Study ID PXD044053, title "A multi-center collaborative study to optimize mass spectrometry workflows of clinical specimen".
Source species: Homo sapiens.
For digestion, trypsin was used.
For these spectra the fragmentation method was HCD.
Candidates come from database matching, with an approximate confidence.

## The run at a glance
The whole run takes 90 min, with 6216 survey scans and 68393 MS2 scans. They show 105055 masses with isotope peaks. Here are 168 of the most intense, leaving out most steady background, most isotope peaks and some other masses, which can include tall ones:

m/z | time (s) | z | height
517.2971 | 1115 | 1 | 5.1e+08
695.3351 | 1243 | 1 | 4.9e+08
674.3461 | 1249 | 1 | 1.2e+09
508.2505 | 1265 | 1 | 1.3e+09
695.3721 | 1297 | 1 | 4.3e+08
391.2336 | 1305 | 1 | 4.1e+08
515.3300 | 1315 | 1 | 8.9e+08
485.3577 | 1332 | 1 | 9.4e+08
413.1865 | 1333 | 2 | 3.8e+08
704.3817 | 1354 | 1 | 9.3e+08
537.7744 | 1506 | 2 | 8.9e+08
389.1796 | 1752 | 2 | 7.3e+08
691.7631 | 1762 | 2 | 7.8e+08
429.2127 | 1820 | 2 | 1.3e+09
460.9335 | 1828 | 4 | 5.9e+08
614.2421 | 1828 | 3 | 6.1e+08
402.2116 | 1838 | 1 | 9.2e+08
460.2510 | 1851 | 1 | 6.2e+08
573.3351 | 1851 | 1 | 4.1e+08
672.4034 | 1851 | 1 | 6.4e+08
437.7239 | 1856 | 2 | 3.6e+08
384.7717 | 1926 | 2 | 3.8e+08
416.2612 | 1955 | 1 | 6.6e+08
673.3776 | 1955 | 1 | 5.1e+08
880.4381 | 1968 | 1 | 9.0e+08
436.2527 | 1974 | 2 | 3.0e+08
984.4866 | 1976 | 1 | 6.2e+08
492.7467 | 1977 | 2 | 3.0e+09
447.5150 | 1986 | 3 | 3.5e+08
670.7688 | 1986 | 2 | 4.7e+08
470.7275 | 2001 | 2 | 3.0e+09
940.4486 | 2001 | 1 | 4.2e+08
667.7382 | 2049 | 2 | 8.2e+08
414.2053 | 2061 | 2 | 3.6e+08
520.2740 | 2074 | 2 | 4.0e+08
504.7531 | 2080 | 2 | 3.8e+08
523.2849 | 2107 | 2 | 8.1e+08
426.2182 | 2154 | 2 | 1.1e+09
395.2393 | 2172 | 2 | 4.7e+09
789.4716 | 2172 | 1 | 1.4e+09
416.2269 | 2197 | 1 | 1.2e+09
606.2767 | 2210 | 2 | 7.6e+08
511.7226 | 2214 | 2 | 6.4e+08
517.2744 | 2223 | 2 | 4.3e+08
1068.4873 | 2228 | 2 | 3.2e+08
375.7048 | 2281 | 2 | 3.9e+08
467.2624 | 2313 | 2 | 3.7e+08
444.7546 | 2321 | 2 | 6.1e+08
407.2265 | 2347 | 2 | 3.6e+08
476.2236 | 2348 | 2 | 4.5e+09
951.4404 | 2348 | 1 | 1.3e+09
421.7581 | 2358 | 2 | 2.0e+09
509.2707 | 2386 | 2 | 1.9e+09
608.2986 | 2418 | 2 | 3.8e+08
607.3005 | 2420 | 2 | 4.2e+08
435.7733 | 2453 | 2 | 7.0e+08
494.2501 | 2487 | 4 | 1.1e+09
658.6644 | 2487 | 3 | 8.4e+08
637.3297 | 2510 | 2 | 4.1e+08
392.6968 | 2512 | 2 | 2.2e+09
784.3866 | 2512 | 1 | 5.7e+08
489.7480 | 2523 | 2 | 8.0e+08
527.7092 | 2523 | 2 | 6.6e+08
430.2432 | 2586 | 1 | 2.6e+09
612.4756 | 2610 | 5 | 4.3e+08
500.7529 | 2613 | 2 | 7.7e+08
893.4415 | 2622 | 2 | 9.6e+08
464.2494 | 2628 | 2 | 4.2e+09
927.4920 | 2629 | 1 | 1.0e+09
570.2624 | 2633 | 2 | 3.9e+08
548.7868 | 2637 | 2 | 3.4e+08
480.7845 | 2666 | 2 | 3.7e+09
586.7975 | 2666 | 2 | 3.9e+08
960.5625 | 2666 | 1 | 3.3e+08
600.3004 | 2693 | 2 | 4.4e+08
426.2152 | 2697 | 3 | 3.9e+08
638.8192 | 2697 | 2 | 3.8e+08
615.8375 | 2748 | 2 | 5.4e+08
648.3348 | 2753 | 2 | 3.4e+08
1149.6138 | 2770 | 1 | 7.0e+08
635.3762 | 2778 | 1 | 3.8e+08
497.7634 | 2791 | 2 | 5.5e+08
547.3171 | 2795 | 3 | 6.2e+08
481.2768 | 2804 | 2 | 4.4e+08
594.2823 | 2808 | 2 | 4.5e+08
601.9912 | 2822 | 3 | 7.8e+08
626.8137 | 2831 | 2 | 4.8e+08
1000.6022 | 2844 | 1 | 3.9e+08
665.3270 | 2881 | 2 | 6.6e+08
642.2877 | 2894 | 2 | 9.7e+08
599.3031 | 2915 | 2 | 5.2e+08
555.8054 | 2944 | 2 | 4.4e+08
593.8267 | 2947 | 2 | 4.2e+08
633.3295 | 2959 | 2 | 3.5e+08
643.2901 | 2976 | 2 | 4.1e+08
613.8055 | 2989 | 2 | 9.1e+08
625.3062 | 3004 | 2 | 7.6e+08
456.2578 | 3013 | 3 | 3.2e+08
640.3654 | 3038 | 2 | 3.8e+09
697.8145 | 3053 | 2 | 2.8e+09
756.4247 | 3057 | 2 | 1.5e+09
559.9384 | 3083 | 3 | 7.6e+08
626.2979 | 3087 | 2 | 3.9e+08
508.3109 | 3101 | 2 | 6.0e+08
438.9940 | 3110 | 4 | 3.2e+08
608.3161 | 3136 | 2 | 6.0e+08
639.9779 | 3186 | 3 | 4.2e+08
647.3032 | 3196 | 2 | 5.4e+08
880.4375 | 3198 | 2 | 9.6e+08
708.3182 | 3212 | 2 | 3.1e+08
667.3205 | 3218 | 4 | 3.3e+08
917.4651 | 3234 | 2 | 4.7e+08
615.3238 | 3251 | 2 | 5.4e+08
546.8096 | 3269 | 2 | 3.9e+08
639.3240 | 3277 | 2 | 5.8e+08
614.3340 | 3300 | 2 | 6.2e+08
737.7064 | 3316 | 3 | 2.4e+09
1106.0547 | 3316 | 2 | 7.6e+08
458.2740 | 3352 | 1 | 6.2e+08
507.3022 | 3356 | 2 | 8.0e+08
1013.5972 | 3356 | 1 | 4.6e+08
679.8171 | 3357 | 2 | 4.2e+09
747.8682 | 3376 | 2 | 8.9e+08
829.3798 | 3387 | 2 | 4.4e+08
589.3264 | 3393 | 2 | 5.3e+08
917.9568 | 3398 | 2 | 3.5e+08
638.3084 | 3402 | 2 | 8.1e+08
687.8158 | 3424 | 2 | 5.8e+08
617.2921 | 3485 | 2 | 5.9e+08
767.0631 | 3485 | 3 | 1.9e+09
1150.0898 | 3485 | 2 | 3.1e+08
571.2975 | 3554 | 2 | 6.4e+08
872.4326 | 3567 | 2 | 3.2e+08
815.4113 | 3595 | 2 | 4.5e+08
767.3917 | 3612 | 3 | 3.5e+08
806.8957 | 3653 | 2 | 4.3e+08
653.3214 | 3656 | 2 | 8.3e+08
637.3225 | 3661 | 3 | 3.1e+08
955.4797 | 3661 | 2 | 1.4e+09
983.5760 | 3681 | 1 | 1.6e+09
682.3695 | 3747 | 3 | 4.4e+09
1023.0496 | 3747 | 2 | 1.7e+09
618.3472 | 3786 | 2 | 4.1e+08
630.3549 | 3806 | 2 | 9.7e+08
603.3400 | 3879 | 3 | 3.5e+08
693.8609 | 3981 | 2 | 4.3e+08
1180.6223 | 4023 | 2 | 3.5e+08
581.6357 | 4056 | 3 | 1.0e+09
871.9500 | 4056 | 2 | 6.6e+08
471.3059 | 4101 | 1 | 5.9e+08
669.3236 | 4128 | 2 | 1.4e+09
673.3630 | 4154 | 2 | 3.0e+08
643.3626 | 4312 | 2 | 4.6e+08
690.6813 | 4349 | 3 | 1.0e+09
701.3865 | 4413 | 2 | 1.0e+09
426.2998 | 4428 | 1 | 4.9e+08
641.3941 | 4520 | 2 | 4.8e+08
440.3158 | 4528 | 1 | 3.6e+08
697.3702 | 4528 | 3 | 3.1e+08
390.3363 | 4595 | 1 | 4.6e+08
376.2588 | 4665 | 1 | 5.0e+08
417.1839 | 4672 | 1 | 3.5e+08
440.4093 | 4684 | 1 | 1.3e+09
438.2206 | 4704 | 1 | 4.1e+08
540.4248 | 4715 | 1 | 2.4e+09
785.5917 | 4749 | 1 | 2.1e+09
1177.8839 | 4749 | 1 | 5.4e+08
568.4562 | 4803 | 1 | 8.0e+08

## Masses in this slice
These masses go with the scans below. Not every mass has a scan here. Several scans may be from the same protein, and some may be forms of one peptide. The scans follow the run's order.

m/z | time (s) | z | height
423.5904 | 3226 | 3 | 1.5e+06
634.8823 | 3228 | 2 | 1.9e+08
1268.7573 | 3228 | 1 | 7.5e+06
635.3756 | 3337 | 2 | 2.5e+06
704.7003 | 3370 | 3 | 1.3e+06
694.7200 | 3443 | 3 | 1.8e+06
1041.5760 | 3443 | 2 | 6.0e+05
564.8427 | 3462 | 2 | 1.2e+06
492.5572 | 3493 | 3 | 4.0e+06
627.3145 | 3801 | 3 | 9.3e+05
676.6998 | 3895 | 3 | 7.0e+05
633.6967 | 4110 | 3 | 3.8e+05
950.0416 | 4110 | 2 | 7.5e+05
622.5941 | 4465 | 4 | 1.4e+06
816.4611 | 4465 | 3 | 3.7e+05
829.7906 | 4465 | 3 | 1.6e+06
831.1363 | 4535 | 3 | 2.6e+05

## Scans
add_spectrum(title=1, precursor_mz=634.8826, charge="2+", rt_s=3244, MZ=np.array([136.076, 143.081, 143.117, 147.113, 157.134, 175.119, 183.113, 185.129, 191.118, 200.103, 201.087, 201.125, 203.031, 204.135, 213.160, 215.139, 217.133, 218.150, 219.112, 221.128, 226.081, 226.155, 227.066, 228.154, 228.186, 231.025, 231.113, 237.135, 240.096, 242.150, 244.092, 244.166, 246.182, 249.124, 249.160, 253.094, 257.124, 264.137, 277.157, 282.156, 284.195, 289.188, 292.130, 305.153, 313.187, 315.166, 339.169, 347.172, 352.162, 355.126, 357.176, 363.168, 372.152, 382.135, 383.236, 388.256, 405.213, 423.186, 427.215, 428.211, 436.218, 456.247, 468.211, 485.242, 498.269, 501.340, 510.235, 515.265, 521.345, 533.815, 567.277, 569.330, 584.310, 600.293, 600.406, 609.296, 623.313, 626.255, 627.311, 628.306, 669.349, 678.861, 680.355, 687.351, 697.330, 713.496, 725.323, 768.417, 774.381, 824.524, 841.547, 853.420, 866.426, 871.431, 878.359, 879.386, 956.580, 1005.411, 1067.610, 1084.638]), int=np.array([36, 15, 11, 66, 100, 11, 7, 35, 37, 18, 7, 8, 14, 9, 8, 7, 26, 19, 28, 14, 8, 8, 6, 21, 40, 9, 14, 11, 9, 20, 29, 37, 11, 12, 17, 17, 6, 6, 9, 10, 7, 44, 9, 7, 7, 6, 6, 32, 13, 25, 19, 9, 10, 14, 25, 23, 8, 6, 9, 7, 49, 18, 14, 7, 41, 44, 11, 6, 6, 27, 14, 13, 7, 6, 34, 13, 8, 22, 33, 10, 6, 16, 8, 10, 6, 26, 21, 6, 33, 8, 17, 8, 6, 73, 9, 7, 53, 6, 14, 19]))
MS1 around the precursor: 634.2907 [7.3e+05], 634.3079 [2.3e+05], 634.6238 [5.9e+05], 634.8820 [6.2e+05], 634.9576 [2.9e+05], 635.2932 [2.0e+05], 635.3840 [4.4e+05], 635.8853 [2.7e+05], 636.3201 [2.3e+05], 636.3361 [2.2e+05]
Candidate: ALQDQLVLVAAK
Match probability: 0.99
Protein: Angiotensinogen (AGT, P01019)
Peak identities: a2 = 157.134 | y1 = 147.113 | y9 = 956.580 | y5 = 501.340 | y3 = 289.188 | b2 = 185.129 | y6 = 600.406 | y10-H2O++ = 533.815 | y7 = 713.496 | y4 = 388.256 | internal VAA = 242.150 | y2 = 218.150 | y10 = 1084.638 | internal LQD = 357.176 | internal DQLV = 456.247 | y8 = 841.547 | y10-NH3 = 1067.610 | internal QDQ = 372.152 | y2-NH3 = 201.125 | y8-NH3 = 824.524 | b3 = 313.187 | b4 = 428.211 | internal LVA = 284.195 | b7 = 768.417 | b6 = 669.349

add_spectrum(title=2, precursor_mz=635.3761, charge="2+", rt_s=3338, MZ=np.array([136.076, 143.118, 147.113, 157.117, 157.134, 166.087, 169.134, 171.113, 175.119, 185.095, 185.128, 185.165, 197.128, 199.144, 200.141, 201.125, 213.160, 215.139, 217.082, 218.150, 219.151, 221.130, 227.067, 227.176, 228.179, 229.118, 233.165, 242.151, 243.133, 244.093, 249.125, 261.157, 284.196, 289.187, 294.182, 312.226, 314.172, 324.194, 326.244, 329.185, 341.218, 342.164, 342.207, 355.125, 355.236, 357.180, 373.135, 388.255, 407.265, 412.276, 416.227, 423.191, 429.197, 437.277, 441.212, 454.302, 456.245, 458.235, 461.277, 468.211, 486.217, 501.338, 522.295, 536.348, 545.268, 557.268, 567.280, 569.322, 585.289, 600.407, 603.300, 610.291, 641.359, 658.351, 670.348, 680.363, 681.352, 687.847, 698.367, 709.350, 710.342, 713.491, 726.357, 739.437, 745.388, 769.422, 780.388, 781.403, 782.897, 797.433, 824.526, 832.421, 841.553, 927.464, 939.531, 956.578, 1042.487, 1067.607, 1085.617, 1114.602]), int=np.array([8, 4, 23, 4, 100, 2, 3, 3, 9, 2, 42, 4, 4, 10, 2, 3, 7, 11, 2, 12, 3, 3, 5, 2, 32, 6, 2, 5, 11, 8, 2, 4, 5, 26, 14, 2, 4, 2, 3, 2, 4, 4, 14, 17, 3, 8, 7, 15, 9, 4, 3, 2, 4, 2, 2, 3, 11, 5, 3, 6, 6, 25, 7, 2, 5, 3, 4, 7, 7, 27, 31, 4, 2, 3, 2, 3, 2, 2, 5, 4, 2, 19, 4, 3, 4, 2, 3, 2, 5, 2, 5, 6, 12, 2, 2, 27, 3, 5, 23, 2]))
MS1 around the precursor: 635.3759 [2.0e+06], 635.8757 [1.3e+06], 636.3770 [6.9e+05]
Against scan 1, the neutral mass is about 0.99 Da heavier. Shared peaks include that scan's y2, y3, y4, y5, y6, y7, y8 and y9. Shifted by that mass: scan 1's b3 to 314.172, b4 to 429.197, b6 to 670.348, y10 to 1085.617.
Candidate: ALQ(+0.98)DQLVLVAAK
Match probability: 0.99
Protein: Angiotensinogen (AGT, P01019)
Peak identities: a2 = 157.134 | b2 = 185.128 | y9 = 956.578 | y6 = 600.407 | y3 = 289.187 | y5 = 501.338 | y10 = 1085.617 | y1 = 147.113 | y7 = 713.491 | y4 = 388.255 | y2 = 218.150 | y8 = 841.553 | internal LQ(+0.98)-CO = 215.139 | internal DQLV = 456.245 | internal LQ(+0.98) = 243.133 | internal DQL = 357.180 | internal DQ = 244.093 | internal Q(+0.98)DQ = 373.135 | internal LV = 213.160 | internal LQ(+0.98)DQ = 486.217 | internal QL = 242.151 | y8-NH3 = 824.526 | y10-H2O = 1067.607 | internal LVA = 284.196 | internal QLV = 341.218 | internal LV-CO = 185.165 | internal VA-CO = 143.118 | b3 = 314.172 | b4 = 429.197 | y2-NH3 = 201.125 | internal QLVL = 454.302 | internal LVL = 326.244 | internal LVAA = 355.236 | internal VA = 171.113 | b6 = 670.348 | y2-H2O = 200.141 | internal VLV = 312.226

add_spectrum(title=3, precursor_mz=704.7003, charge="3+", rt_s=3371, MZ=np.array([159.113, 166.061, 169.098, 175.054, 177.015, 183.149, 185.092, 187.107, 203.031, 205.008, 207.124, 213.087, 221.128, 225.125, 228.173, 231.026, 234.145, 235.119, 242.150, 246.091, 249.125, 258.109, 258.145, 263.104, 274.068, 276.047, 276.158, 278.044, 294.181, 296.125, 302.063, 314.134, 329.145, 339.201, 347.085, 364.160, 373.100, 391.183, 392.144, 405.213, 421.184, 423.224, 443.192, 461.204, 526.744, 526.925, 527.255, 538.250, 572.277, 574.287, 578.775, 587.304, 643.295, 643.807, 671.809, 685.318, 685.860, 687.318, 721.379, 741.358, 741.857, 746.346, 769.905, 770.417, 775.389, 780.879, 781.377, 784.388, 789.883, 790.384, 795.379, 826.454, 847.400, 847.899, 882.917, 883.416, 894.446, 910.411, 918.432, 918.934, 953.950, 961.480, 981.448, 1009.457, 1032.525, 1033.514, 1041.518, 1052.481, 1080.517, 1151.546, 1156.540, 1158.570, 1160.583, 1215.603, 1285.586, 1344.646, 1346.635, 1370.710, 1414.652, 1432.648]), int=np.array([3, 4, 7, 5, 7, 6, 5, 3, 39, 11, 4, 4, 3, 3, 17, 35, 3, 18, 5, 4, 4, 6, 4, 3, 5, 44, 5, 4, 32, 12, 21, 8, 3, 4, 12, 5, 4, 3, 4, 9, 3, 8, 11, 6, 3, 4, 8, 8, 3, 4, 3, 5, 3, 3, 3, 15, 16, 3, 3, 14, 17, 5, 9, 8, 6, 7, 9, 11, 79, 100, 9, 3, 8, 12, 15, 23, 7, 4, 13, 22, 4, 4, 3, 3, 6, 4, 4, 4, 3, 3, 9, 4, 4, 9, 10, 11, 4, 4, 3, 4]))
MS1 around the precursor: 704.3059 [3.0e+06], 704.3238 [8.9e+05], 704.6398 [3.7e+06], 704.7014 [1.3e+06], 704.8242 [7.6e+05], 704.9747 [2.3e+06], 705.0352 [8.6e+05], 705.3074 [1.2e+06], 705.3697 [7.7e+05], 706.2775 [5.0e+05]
Candidate: DPTFIPAPIQAK(+58.01)TSPVDEK
Match probability: 0.40
Protein: Angiotensinogen (AGT, P01019), if the peptide is right
Peak identities: y12++ = 685.860 | b3-H2O = 296.125 | b4-H2O = 443.192 | y14++ = 769.905 | b3 = 314.134 | y9 = 1032.525 | y7 = 775.389 | b4 = 461.204 | y2 = 276.158 | y5 = 587.304 | a2 = 185.092 | y10 = 1160.583 | b2 = 213.087 | y2-H2O = 258.145 | y12 = 1370.710 | b5 = 574.287 | y8 = 961.480 | y13++ = 721.379 | y3 = 391.183 | y10-NH3++ = 572.277 | y15++ = 826.454

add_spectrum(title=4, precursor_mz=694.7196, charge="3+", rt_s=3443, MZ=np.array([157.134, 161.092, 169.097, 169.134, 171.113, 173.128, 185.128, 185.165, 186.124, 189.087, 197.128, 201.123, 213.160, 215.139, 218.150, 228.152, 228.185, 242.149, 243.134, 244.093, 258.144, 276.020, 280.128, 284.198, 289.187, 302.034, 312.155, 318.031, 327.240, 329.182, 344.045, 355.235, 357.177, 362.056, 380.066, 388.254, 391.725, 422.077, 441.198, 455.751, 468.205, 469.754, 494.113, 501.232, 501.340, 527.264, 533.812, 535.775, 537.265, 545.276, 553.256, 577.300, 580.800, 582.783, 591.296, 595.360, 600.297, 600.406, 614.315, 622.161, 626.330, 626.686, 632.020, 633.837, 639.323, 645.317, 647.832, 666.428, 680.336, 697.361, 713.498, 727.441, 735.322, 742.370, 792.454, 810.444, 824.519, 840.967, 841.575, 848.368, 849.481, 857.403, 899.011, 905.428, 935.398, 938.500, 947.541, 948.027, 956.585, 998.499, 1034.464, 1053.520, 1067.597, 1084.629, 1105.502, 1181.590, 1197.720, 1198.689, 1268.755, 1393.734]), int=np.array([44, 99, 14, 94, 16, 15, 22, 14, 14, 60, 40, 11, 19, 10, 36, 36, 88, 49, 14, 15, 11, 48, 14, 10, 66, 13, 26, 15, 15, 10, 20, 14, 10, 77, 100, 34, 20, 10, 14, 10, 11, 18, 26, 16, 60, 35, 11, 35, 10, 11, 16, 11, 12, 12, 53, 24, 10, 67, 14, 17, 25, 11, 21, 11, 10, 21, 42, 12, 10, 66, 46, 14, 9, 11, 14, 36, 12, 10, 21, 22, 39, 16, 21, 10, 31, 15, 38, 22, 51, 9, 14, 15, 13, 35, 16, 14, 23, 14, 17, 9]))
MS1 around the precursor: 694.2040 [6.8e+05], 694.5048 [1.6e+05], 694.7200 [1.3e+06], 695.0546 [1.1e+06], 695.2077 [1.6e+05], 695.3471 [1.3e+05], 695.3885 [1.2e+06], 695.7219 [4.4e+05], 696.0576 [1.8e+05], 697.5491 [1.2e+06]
Against scan 1, the neutral mass is about 813.39 Da heavier. Recurring here: that scan's y2, y3, y4, y5, y6, y7, y9 and y10.
Candidate: TSPVDEK(+57.02)ALQDQLVLVAAK
Match probability: 0.85
Protein: Angiotensinogen (AGT, P01019)
Peak identities: a2 = 161.092 | y6 = 600.406 | y3 = 289.187 | b2 = 189.087 | y5 = 501.340 | y9 = 956.585 | internal VAA = 242.149 | y7 = 713.498 | y15++ = 849.481 | y17++ = 947.541 | y2 = 218.150 | y10 = 1084.629 | y4 = 388.254 | internal PVD = 312.155 | y11 = 1197.720 | y16++ = 899.011 | y12 = 1268.755 | internal DEK(+57.02)A = 501.232 | internal PVDE = 441.198 | y13++ = 727.441 | internal LVAA = 355.235 | y10-NH3 = 1067.597 | y8-NH3 = 824.519 | y2-NH3 = 201.123 | y10-H2O++ = 533.812 | a3 = 258.144 | internal LQD = 357.177 | internal LVA = 284.198 | y15-NH3++ = 840.967

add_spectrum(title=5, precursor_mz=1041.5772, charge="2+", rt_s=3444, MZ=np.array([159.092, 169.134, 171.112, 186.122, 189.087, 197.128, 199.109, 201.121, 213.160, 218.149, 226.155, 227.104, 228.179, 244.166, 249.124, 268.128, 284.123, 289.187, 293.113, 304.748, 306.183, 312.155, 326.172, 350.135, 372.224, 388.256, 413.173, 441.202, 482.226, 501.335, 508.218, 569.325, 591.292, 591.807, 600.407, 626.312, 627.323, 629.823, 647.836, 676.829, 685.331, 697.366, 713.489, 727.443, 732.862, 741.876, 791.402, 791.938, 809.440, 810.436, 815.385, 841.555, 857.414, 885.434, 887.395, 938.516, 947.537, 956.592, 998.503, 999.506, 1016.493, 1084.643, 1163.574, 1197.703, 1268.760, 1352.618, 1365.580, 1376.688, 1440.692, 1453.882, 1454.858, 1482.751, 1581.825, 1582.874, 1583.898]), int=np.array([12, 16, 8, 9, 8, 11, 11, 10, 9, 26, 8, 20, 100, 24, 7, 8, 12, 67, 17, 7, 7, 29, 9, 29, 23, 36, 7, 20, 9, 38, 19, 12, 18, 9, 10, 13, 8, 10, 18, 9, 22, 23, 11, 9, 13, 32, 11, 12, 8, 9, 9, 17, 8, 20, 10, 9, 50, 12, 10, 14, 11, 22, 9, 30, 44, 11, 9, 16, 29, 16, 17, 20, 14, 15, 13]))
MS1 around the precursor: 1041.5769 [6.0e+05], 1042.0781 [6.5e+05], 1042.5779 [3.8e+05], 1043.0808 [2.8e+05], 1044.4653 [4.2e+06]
Same neutral mass as scan 4, at another charge and at about the same time. The peaks in common include scan 4's y6, y7, y9, y10, y11, y12, y13++ and y17++.
Candidate: TSPVDEK(+57.02)ALQDQLVLVAAK
Match probability: 0.90
Protein: Angiotensinogen (AGT, P01019)
Peak identities: y3 = 289.187 | y17++ = 947.537 | y12 = 1268.760 | y5 = 501.335 | y4 = 388.256 | b13++ = 741.876 | y11 = 1197.703 | internal PVD = 312.155 | y2 = 218.149 | b12++ = 685.331 | y10 = 1084.643 | b8 = 885.434 | internal PVDE = 441.202 | b13 = 1482.751 | y8 = 841.555 | internal PV-CO = 169.134 | y13 = 1453.882 | b14 = 1581.825 | internal PVDEK(+57.02) = 626.312 | b13-H2O++ = 732.862 | y9 = 956.592 | b12-NH3 = 1352.618 | b14++ = 791.402 | internal PV = 197.128 | y7 = 713.489 | y6 = 600.407 | b9 = 998.503 | y2-NH3 = 201.121 | y17-H2O++ = 938.516 | y13++ = 727.443 | internal LV = 213.160 | b5-H2O = 482.226 | b12-NH3++ = 676.829 | internal VA = 171.112 | b2 = 189.087 | b3-H2O = 268.128

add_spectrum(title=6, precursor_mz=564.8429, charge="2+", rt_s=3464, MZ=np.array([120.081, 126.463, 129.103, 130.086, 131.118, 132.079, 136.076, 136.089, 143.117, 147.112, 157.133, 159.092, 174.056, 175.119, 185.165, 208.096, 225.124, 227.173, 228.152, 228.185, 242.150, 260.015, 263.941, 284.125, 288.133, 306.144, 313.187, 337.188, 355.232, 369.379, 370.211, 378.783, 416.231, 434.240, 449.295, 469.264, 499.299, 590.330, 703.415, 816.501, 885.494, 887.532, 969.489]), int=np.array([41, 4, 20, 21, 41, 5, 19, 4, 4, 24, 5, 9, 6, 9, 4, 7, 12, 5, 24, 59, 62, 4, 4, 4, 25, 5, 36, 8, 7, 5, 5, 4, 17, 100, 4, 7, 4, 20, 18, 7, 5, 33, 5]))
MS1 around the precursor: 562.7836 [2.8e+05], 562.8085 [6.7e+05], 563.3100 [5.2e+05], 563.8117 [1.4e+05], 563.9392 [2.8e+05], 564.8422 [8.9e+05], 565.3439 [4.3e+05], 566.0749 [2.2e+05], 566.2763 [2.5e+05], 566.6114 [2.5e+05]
Candidate: LQAILGVPW(+3.99)K
Match probability: 0.90
Protein: Angiotensinogen (AGT, P01019)
Peak identities: y3 = 434.240 | b2 = 242.150 | b3 = 313.187 | y8 = 887.532 | internal PW(+3.99) = 288.133 | y1 = 147.112 | y1-NH3 = 130.086 | y1-H2O = 129.103 | y5 = 590.330 | y6 = 703.415 | y3-H2O = 416.231 | b2-NH3 = 225.124 | imm. W = 159.092 | y2 = 337.188 | y7 = 816.501 | internal AILG = 355.232 | internal IL = 227.173

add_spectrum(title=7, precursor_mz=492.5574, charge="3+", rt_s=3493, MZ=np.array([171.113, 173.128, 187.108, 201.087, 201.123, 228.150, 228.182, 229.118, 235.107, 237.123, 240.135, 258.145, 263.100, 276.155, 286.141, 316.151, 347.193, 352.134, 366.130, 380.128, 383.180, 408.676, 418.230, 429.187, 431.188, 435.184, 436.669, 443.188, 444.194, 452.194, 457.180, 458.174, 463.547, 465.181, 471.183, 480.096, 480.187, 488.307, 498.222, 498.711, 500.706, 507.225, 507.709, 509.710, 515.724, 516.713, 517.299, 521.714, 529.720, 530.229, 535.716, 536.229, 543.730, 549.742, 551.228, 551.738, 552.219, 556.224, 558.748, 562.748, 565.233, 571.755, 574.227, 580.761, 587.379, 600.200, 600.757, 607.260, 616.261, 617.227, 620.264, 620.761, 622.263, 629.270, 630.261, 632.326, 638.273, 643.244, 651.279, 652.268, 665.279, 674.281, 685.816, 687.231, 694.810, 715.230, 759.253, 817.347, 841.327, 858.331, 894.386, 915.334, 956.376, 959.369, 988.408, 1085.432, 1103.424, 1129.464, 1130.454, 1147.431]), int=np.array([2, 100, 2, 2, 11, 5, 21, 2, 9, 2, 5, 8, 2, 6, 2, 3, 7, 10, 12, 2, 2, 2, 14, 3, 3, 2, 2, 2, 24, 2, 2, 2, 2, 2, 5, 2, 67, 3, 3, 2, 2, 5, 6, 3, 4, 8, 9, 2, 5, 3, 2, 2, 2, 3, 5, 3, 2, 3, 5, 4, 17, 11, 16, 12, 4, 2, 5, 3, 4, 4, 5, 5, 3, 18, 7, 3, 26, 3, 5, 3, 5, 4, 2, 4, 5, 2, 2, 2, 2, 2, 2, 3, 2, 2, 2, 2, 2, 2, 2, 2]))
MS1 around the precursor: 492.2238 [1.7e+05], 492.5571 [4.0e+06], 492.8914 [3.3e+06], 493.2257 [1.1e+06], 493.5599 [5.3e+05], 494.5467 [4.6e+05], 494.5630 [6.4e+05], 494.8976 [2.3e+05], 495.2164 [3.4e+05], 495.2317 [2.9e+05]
Candidate: SLDFTELDVAAEK + a calcium ion in place of two protons (+37.947 Da) (site open)
Match probability: 0.90
Protein: Angiotensinogen (AGT, P01019)
Peak identities: a2 = 173.128 | y11++ = 638.273 | y11-H2O++ = 629.270 | y4 = 418.230 | y10++ = 580.761 | y10-H2O++ = 571.755 | b2 = 201.123 | y5 = 517.299 | y2-H2O = 258.145 | y3 = 347.193 | y2 = 276.155 | y12++ = 694.810 | y9++ = 507.225 | y6 = 632.326 | b3 = 316.151 | y9-H2O++ = 498.222 | y8-H2O = 894.386 | b8 = 959.369 | y9-NH3++ = 498.711 | y12-H2O++ = 685.816 | y12+++ = 463.547 | internal DVA = 286.141 | b10 = 1129.464

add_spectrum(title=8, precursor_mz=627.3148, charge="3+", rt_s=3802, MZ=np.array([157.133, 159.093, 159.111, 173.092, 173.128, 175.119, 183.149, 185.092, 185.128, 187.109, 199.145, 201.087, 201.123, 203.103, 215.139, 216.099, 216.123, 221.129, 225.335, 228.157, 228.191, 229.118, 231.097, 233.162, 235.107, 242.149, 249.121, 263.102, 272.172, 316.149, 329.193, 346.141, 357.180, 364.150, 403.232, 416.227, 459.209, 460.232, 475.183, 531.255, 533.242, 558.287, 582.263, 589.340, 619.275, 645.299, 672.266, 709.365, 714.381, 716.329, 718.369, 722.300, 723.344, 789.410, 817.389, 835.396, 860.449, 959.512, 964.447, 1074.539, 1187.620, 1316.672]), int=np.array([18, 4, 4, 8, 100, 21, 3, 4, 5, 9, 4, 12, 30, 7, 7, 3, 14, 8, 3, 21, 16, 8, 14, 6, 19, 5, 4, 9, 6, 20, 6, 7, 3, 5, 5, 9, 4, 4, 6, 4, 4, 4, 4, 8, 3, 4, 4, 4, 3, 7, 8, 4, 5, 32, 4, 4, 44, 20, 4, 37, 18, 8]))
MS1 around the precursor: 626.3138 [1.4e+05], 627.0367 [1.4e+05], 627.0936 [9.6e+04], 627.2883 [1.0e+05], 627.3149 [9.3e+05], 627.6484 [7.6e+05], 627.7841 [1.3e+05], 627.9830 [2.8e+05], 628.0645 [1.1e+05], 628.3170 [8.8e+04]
Relative to scan 7, this peptide measures about 404.27 Da heavier. Shared peaks include scan 7's b2 and b3. Shifted by that mass, divided by the ion's charge: that scan's y9++ to 709.365 (y12++ here).
Candidate: SLDFTELDVAAEK(+58.01)IDR
Match probability: 0.75
Protein: Angiotensinogen (AGT, P01019), if the peptide is right
Peak identities: a2 = 173.128 | y7 = 860.449 | y9 = 1074.539 | y6 = 789.410 | b2 = 201.123 | y1 = 175.119 | b3 = 316.149 | y8 = 959.512 | internal DF-CO = 235.107 | y10 = 1187.620 | internal TE = 231.097 | internal AE = 201.087 | internal DF = 263.102 | y5 = 718.369 | y11 = 1316.672 | y4 = 589.340 | internal AE-CO = 173.092 | internal LD = 229.118 | internal DFT-H2O = 346.141 | internal TE-CO = 203.103 | y3 = 403.232 | internal DFT = 364.150 | internal VAA = 242.149 | y12++ = 709.365 | internal TELD = 459.209

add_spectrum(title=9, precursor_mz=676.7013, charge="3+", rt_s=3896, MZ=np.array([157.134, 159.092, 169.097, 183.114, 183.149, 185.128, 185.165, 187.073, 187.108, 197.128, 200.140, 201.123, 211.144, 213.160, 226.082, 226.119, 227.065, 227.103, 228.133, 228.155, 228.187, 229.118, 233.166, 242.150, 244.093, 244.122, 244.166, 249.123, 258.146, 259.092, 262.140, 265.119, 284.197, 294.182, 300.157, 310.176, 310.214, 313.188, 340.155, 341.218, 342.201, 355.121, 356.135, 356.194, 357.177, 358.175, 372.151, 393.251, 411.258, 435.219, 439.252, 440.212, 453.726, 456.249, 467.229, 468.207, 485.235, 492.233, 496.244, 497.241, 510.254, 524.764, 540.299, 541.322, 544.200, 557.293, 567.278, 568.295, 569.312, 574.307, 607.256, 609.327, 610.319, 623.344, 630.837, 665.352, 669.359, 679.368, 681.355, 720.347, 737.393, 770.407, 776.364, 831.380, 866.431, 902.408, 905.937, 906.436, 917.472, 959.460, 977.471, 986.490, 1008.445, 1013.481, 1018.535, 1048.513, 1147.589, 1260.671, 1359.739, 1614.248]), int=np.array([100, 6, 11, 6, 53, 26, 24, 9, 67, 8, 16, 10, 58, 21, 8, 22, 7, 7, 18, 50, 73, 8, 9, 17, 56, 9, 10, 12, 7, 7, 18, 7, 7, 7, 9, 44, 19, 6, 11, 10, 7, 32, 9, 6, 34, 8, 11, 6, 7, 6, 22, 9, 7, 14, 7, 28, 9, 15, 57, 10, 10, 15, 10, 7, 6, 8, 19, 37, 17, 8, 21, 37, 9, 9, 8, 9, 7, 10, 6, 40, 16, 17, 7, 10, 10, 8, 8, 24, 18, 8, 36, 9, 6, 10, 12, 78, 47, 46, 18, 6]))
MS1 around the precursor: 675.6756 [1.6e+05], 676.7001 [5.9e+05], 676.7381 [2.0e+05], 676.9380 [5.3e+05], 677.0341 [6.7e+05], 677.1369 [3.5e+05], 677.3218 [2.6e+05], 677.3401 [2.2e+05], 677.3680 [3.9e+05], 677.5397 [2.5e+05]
Relative to scan 1, this peptide measures about 759.33 Da heavier. The peaks in common include that scan's b2, b3 and b6. Shifted by that mass: that scan's y1 to 906.436 (y7 here), y2 to 977.471 (y8 here), y3 to 1048.513 (y9 here), y4 to 1147.589 (y10 here), y5 to 1260.671 (y11 here).
Candidate: ALQDQLVLVAAK(+58.01)LDTEDK
Match probability: 0.75
Protein: Angiotensinogen (AGT, P01019), if the peptide is right
Peak identities: a2 = 157.134 | y9 = 1048.513 | y10 = 1147.589 | y11 = 1260.671 | y6 = 720.347 | y8 = 977.471 | internal LQD = 357.177 | b2 = 185.128 | y7 = 906.436 | y5 = 607.256 | y12 = 1359.739 | y2 = 262.140 | internal VAA = 242.150 | y9++ = 524.764 | y4 = 492.233 | internal DQLV = 456.249 | internal QDQ = 372.151 | internal QLV = 341.218 | internal LQDQ = 485.235 | y8-H2O = 959.460 | y11++ = 630.837 | b6 = 669.359 | y7++ = 453.726 | internal LVA = 284.197 | b3 = 313.188

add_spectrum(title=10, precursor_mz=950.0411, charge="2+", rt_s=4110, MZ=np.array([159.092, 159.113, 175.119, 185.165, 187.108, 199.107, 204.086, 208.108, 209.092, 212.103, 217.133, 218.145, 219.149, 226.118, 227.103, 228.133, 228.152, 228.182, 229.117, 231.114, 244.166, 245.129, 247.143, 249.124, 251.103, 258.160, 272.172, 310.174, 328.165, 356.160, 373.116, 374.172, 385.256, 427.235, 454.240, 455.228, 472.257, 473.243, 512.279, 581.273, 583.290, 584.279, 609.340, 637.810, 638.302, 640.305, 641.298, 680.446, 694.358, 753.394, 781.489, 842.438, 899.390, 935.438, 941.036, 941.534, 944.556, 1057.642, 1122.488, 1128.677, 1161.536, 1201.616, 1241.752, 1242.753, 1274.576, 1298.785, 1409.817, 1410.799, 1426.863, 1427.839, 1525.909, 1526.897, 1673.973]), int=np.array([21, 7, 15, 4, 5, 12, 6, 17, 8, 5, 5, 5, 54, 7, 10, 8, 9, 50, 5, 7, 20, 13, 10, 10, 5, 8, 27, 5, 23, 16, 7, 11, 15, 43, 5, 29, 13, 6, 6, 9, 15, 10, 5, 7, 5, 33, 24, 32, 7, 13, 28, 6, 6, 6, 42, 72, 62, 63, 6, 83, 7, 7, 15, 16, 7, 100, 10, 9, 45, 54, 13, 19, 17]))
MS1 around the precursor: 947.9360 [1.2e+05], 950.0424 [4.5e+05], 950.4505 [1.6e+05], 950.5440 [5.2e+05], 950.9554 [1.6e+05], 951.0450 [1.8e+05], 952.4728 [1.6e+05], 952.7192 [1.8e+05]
Candidate: QPFVQ(+0.98)GLALYTPVVLPR
Match probability: 0.98
Protein: Angiotensinogen (AGT, P01019)
Peak identities: y12 = 1298.785 | y10 = 1128.677 | precursor-NH3++ = 941.534 | y9 = 1057.642 | y8 = 944.556 | internal FV-CO = 219.149 | y13 = 1427.839 | precursor-H2O++ = 941.036 | b6-H2O = 640.305 | y6 = 680.446 | b4-NH3 = 455.228 | y7 = 781.489 | y2 = 272.172 | b6-NH3 = 641.298 | y14 = 1526.897 | b2-H2O = 208.108 | y15 = 1673.973 | y11 iso1 = 1242.753 | b3-NH3 = 356.160 | b5-H2O = 583.290 | y1 = 175.119 | y3 = 385.256 | y11 = 1241.752 | b4 = 472.257 | b7-H2O = 753.394 | internal PF = 245.129 | internal TP = 199.107 | y13-H2O = 1409.817 | internal FV = 247.143 | y13-NH3 = 1410.799 | b2-NH3 = 209.092 | b2 = 226.118 | b11-H2O = 1201.616 | internal PFVQ(+0.98) = 473.243 | b8 = 842.438 | internal VQ(+0.98) = 229.117 | b4-H2O = 454.240 | internal PF-CO = 217.133

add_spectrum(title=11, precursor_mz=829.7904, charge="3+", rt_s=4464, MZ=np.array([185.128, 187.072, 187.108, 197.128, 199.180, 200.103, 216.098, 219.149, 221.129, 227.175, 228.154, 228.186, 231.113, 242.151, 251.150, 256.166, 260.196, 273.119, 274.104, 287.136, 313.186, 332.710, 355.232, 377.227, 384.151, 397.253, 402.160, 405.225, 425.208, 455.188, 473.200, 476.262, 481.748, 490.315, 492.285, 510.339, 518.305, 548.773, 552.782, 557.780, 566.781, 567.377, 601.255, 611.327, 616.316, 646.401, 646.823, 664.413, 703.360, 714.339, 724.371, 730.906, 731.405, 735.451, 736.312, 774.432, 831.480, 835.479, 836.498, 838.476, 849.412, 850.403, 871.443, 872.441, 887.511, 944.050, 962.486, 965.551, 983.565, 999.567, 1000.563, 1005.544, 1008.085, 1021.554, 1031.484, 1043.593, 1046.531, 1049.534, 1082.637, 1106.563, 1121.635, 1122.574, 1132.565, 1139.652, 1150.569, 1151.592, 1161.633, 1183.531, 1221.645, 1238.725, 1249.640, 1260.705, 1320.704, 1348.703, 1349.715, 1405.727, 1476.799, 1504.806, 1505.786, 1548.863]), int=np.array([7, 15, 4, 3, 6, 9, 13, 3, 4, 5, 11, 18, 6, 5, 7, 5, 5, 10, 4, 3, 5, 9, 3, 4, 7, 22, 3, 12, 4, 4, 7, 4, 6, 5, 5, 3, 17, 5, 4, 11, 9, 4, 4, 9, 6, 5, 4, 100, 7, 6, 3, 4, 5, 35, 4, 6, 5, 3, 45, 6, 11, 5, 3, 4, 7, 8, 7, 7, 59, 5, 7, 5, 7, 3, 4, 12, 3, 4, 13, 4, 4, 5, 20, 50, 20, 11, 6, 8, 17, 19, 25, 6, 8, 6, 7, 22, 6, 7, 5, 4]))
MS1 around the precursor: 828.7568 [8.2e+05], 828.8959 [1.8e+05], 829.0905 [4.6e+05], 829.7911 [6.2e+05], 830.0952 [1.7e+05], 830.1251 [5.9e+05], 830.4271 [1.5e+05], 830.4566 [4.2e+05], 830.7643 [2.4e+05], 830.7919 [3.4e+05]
Candidate: no confident match

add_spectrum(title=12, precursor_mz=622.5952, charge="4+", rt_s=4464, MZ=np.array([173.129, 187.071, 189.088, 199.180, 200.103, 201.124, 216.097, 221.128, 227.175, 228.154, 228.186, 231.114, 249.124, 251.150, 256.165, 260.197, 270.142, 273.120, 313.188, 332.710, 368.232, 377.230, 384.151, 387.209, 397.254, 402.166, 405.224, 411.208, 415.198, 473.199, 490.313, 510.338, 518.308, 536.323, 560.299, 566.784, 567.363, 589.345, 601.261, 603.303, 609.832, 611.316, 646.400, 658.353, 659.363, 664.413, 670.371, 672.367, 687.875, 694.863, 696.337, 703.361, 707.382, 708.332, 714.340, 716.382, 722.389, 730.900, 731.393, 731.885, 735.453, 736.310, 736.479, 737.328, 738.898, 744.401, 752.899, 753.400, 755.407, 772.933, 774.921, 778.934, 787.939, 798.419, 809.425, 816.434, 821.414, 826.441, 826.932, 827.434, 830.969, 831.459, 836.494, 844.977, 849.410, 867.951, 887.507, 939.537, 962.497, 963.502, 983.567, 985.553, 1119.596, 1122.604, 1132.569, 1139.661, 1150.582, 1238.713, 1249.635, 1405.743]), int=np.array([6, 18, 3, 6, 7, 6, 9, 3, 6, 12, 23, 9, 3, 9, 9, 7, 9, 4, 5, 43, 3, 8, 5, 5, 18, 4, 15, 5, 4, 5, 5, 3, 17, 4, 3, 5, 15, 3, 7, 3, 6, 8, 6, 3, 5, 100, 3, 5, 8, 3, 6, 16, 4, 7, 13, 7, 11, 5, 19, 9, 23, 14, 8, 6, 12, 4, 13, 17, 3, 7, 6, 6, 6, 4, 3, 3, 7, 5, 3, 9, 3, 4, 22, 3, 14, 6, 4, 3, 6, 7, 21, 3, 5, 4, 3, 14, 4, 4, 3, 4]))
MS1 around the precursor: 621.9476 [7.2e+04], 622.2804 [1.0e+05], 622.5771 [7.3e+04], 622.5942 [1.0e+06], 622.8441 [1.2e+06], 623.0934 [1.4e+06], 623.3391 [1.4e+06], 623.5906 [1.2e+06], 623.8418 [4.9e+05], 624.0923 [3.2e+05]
Candidate: no peptide assigned

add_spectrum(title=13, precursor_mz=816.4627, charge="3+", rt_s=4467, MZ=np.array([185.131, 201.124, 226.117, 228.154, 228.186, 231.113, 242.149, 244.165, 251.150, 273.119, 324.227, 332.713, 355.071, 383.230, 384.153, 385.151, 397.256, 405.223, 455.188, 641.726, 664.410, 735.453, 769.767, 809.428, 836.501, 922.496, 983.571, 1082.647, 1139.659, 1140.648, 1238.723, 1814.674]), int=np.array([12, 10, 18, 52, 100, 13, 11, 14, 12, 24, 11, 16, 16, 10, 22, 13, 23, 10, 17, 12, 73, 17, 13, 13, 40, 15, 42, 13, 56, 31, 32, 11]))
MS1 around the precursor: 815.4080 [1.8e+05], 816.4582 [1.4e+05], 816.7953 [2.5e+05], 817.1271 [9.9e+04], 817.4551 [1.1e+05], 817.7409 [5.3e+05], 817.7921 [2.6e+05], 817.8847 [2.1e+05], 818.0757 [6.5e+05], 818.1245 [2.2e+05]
Candidate: AD(-18.01)SQAQLLLSTVVGVFTAPGLHLK
Match probability: 0.60
Could also be: ADS(-18.01)QAQLLLSTVVGVFTAPGLHLK (prob. 0.25)
Protein: Angiotensinogen (AGT, P01019)
Peak identities, taking the likeliest candidate: y6 = 664.410 | y11 = 1139.659 | y9 = 983.571 | y8 = 836.501 | y12 = 1238.723 | y3 = 397.256 | b4 = 384.153 | internal APG = 226.117 | b5 = 455.188 | y7 = 735.453 | y6++ = 332.713 | b9 = 922.496 | y10 = 1082.647 | b8 = 809.428 | internal LH = 251.150 | internal QL = 242.149 | internal PGLH = 405.223 | internal LS = 201.124

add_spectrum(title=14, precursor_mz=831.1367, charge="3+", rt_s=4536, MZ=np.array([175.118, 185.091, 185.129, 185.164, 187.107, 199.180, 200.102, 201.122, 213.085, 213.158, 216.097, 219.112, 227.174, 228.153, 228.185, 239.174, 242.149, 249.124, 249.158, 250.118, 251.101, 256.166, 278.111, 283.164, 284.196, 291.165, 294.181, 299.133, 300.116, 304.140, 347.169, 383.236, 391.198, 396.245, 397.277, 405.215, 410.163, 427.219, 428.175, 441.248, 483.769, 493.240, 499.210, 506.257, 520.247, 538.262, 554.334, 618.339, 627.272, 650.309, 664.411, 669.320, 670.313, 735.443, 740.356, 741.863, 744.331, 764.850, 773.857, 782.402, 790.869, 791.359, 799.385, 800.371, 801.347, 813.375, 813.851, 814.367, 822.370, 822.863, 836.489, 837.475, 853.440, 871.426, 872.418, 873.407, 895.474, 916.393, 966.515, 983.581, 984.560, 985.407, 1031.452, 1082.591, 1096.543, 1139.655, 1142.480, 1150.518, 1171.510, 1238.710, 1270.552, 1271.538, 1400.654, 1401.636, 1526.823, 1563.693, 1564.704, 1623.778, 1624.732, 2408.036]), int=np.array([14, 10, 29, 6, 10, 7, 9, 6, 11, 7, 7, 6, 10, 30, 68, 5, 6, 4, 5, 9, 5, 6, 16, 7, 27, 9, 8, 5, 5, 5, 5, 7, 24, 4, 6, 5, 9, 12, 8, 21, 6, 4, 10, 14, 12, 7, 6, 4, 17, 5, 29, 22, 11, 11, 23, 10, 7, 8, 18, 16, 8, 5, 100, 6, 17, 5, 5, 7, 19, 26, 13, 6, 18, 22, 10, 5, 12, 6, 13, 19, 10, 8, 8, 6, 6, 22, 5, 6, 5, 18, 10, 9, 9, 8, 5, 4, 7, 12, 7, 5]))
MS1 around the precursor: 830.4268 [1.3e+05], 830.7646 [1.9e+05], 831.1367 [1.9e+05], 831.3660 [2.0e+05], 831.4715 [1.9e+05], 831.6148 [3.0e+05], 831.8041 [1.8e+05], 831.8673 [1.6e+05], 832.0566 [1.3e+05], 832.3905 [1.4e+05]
Candidate: (+26.02)-ADSQAQLLLSTVVGVFTAPGLHLK
Match probability: 0.90
Protein: Angiotensinogen (AGT, P01019)
Peak identities: y6 = 664.411 | b7 = 740.356 | y11 = 1139.655 | y9 = 983.581 | b8 = 853.440 | y12 = 1238.710 | b6 = 627.272 | b9 = 966.515 | y8 = 836.489 | b2 = 213.085 | y7 = 735.443 | b5 = 499.210 | a2 = 185.091 | b4-H2O = 410.163 | b4 = 428.175 | internal VVG = 256.166 | y9-NH3++ = 483.769 | b3 = 300.116

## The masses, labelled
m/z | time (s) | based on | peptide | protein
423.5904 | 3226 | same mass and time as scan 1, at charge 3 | ALQDQLVLVAAK | AGT
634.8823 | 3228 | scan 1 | ALQDQLVLVAAK | AGT
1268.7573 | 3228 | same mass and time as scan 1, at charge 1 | ALQDQLVLVAAK | AGT
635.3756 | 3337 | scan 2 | ALQ(+0.98)DQLVLVAAK | AGT
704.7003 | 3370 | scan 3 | DPTFIPAPIQAK(+58.01)TSPVDEK (only a guess) | AGT, if the peptide is right
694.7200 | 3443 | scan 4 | TSPVDEK(+57.02)ALQDQLVLVAAK | AGT
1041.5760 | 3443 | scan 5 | TSPVDEK(+57.02)ALQDQLVLVAAK | AGT
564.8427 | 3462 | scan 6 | LQAILGVPW(+3.99)K | AGT
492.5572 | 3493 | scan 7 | SLDFTELDVAAEK, carrying a calcium ion in place of two protons (+37.947 Da) at an undetermined site | AGT
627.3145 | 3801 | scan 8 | SLDFTELDVAAEK(+58.01)IDR (uncertain) | AGT, if the peptide is right
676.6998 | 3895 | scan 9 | ALQDQLVLVAAK(+58.01)LDTEDK (uncertain) | AGT, if the peptide is right
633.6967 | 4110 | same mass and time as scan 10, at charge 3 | QPFVQ(+0.98)GLALYTPVVLPR | AGT
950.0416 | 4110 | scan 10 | QPFVQ(+0.98)GLALYTPVVLPR | AGT
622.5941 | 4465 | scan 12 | no label | -
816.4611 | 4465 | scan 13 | AD(-18.01)SQAQLLLSTVVGVFTAPGLHLK (site uncertain) | AGT
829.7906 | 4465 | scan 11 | no label | -
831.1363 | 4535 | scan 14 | (+26.02)-ADSQAQLLLSTVVGVFTAPGLHLK | AGT

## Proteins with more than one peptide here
- Scans 1, 2, 4, 5, 6, 7, 10, 13 and 14: 6 peptides of Angiotensinogen (AGT, P01019). These scans cover residues 67-85, 149-158 and 188-241 of its 476 residues. Scans 3, 8 and 9 may belong here too.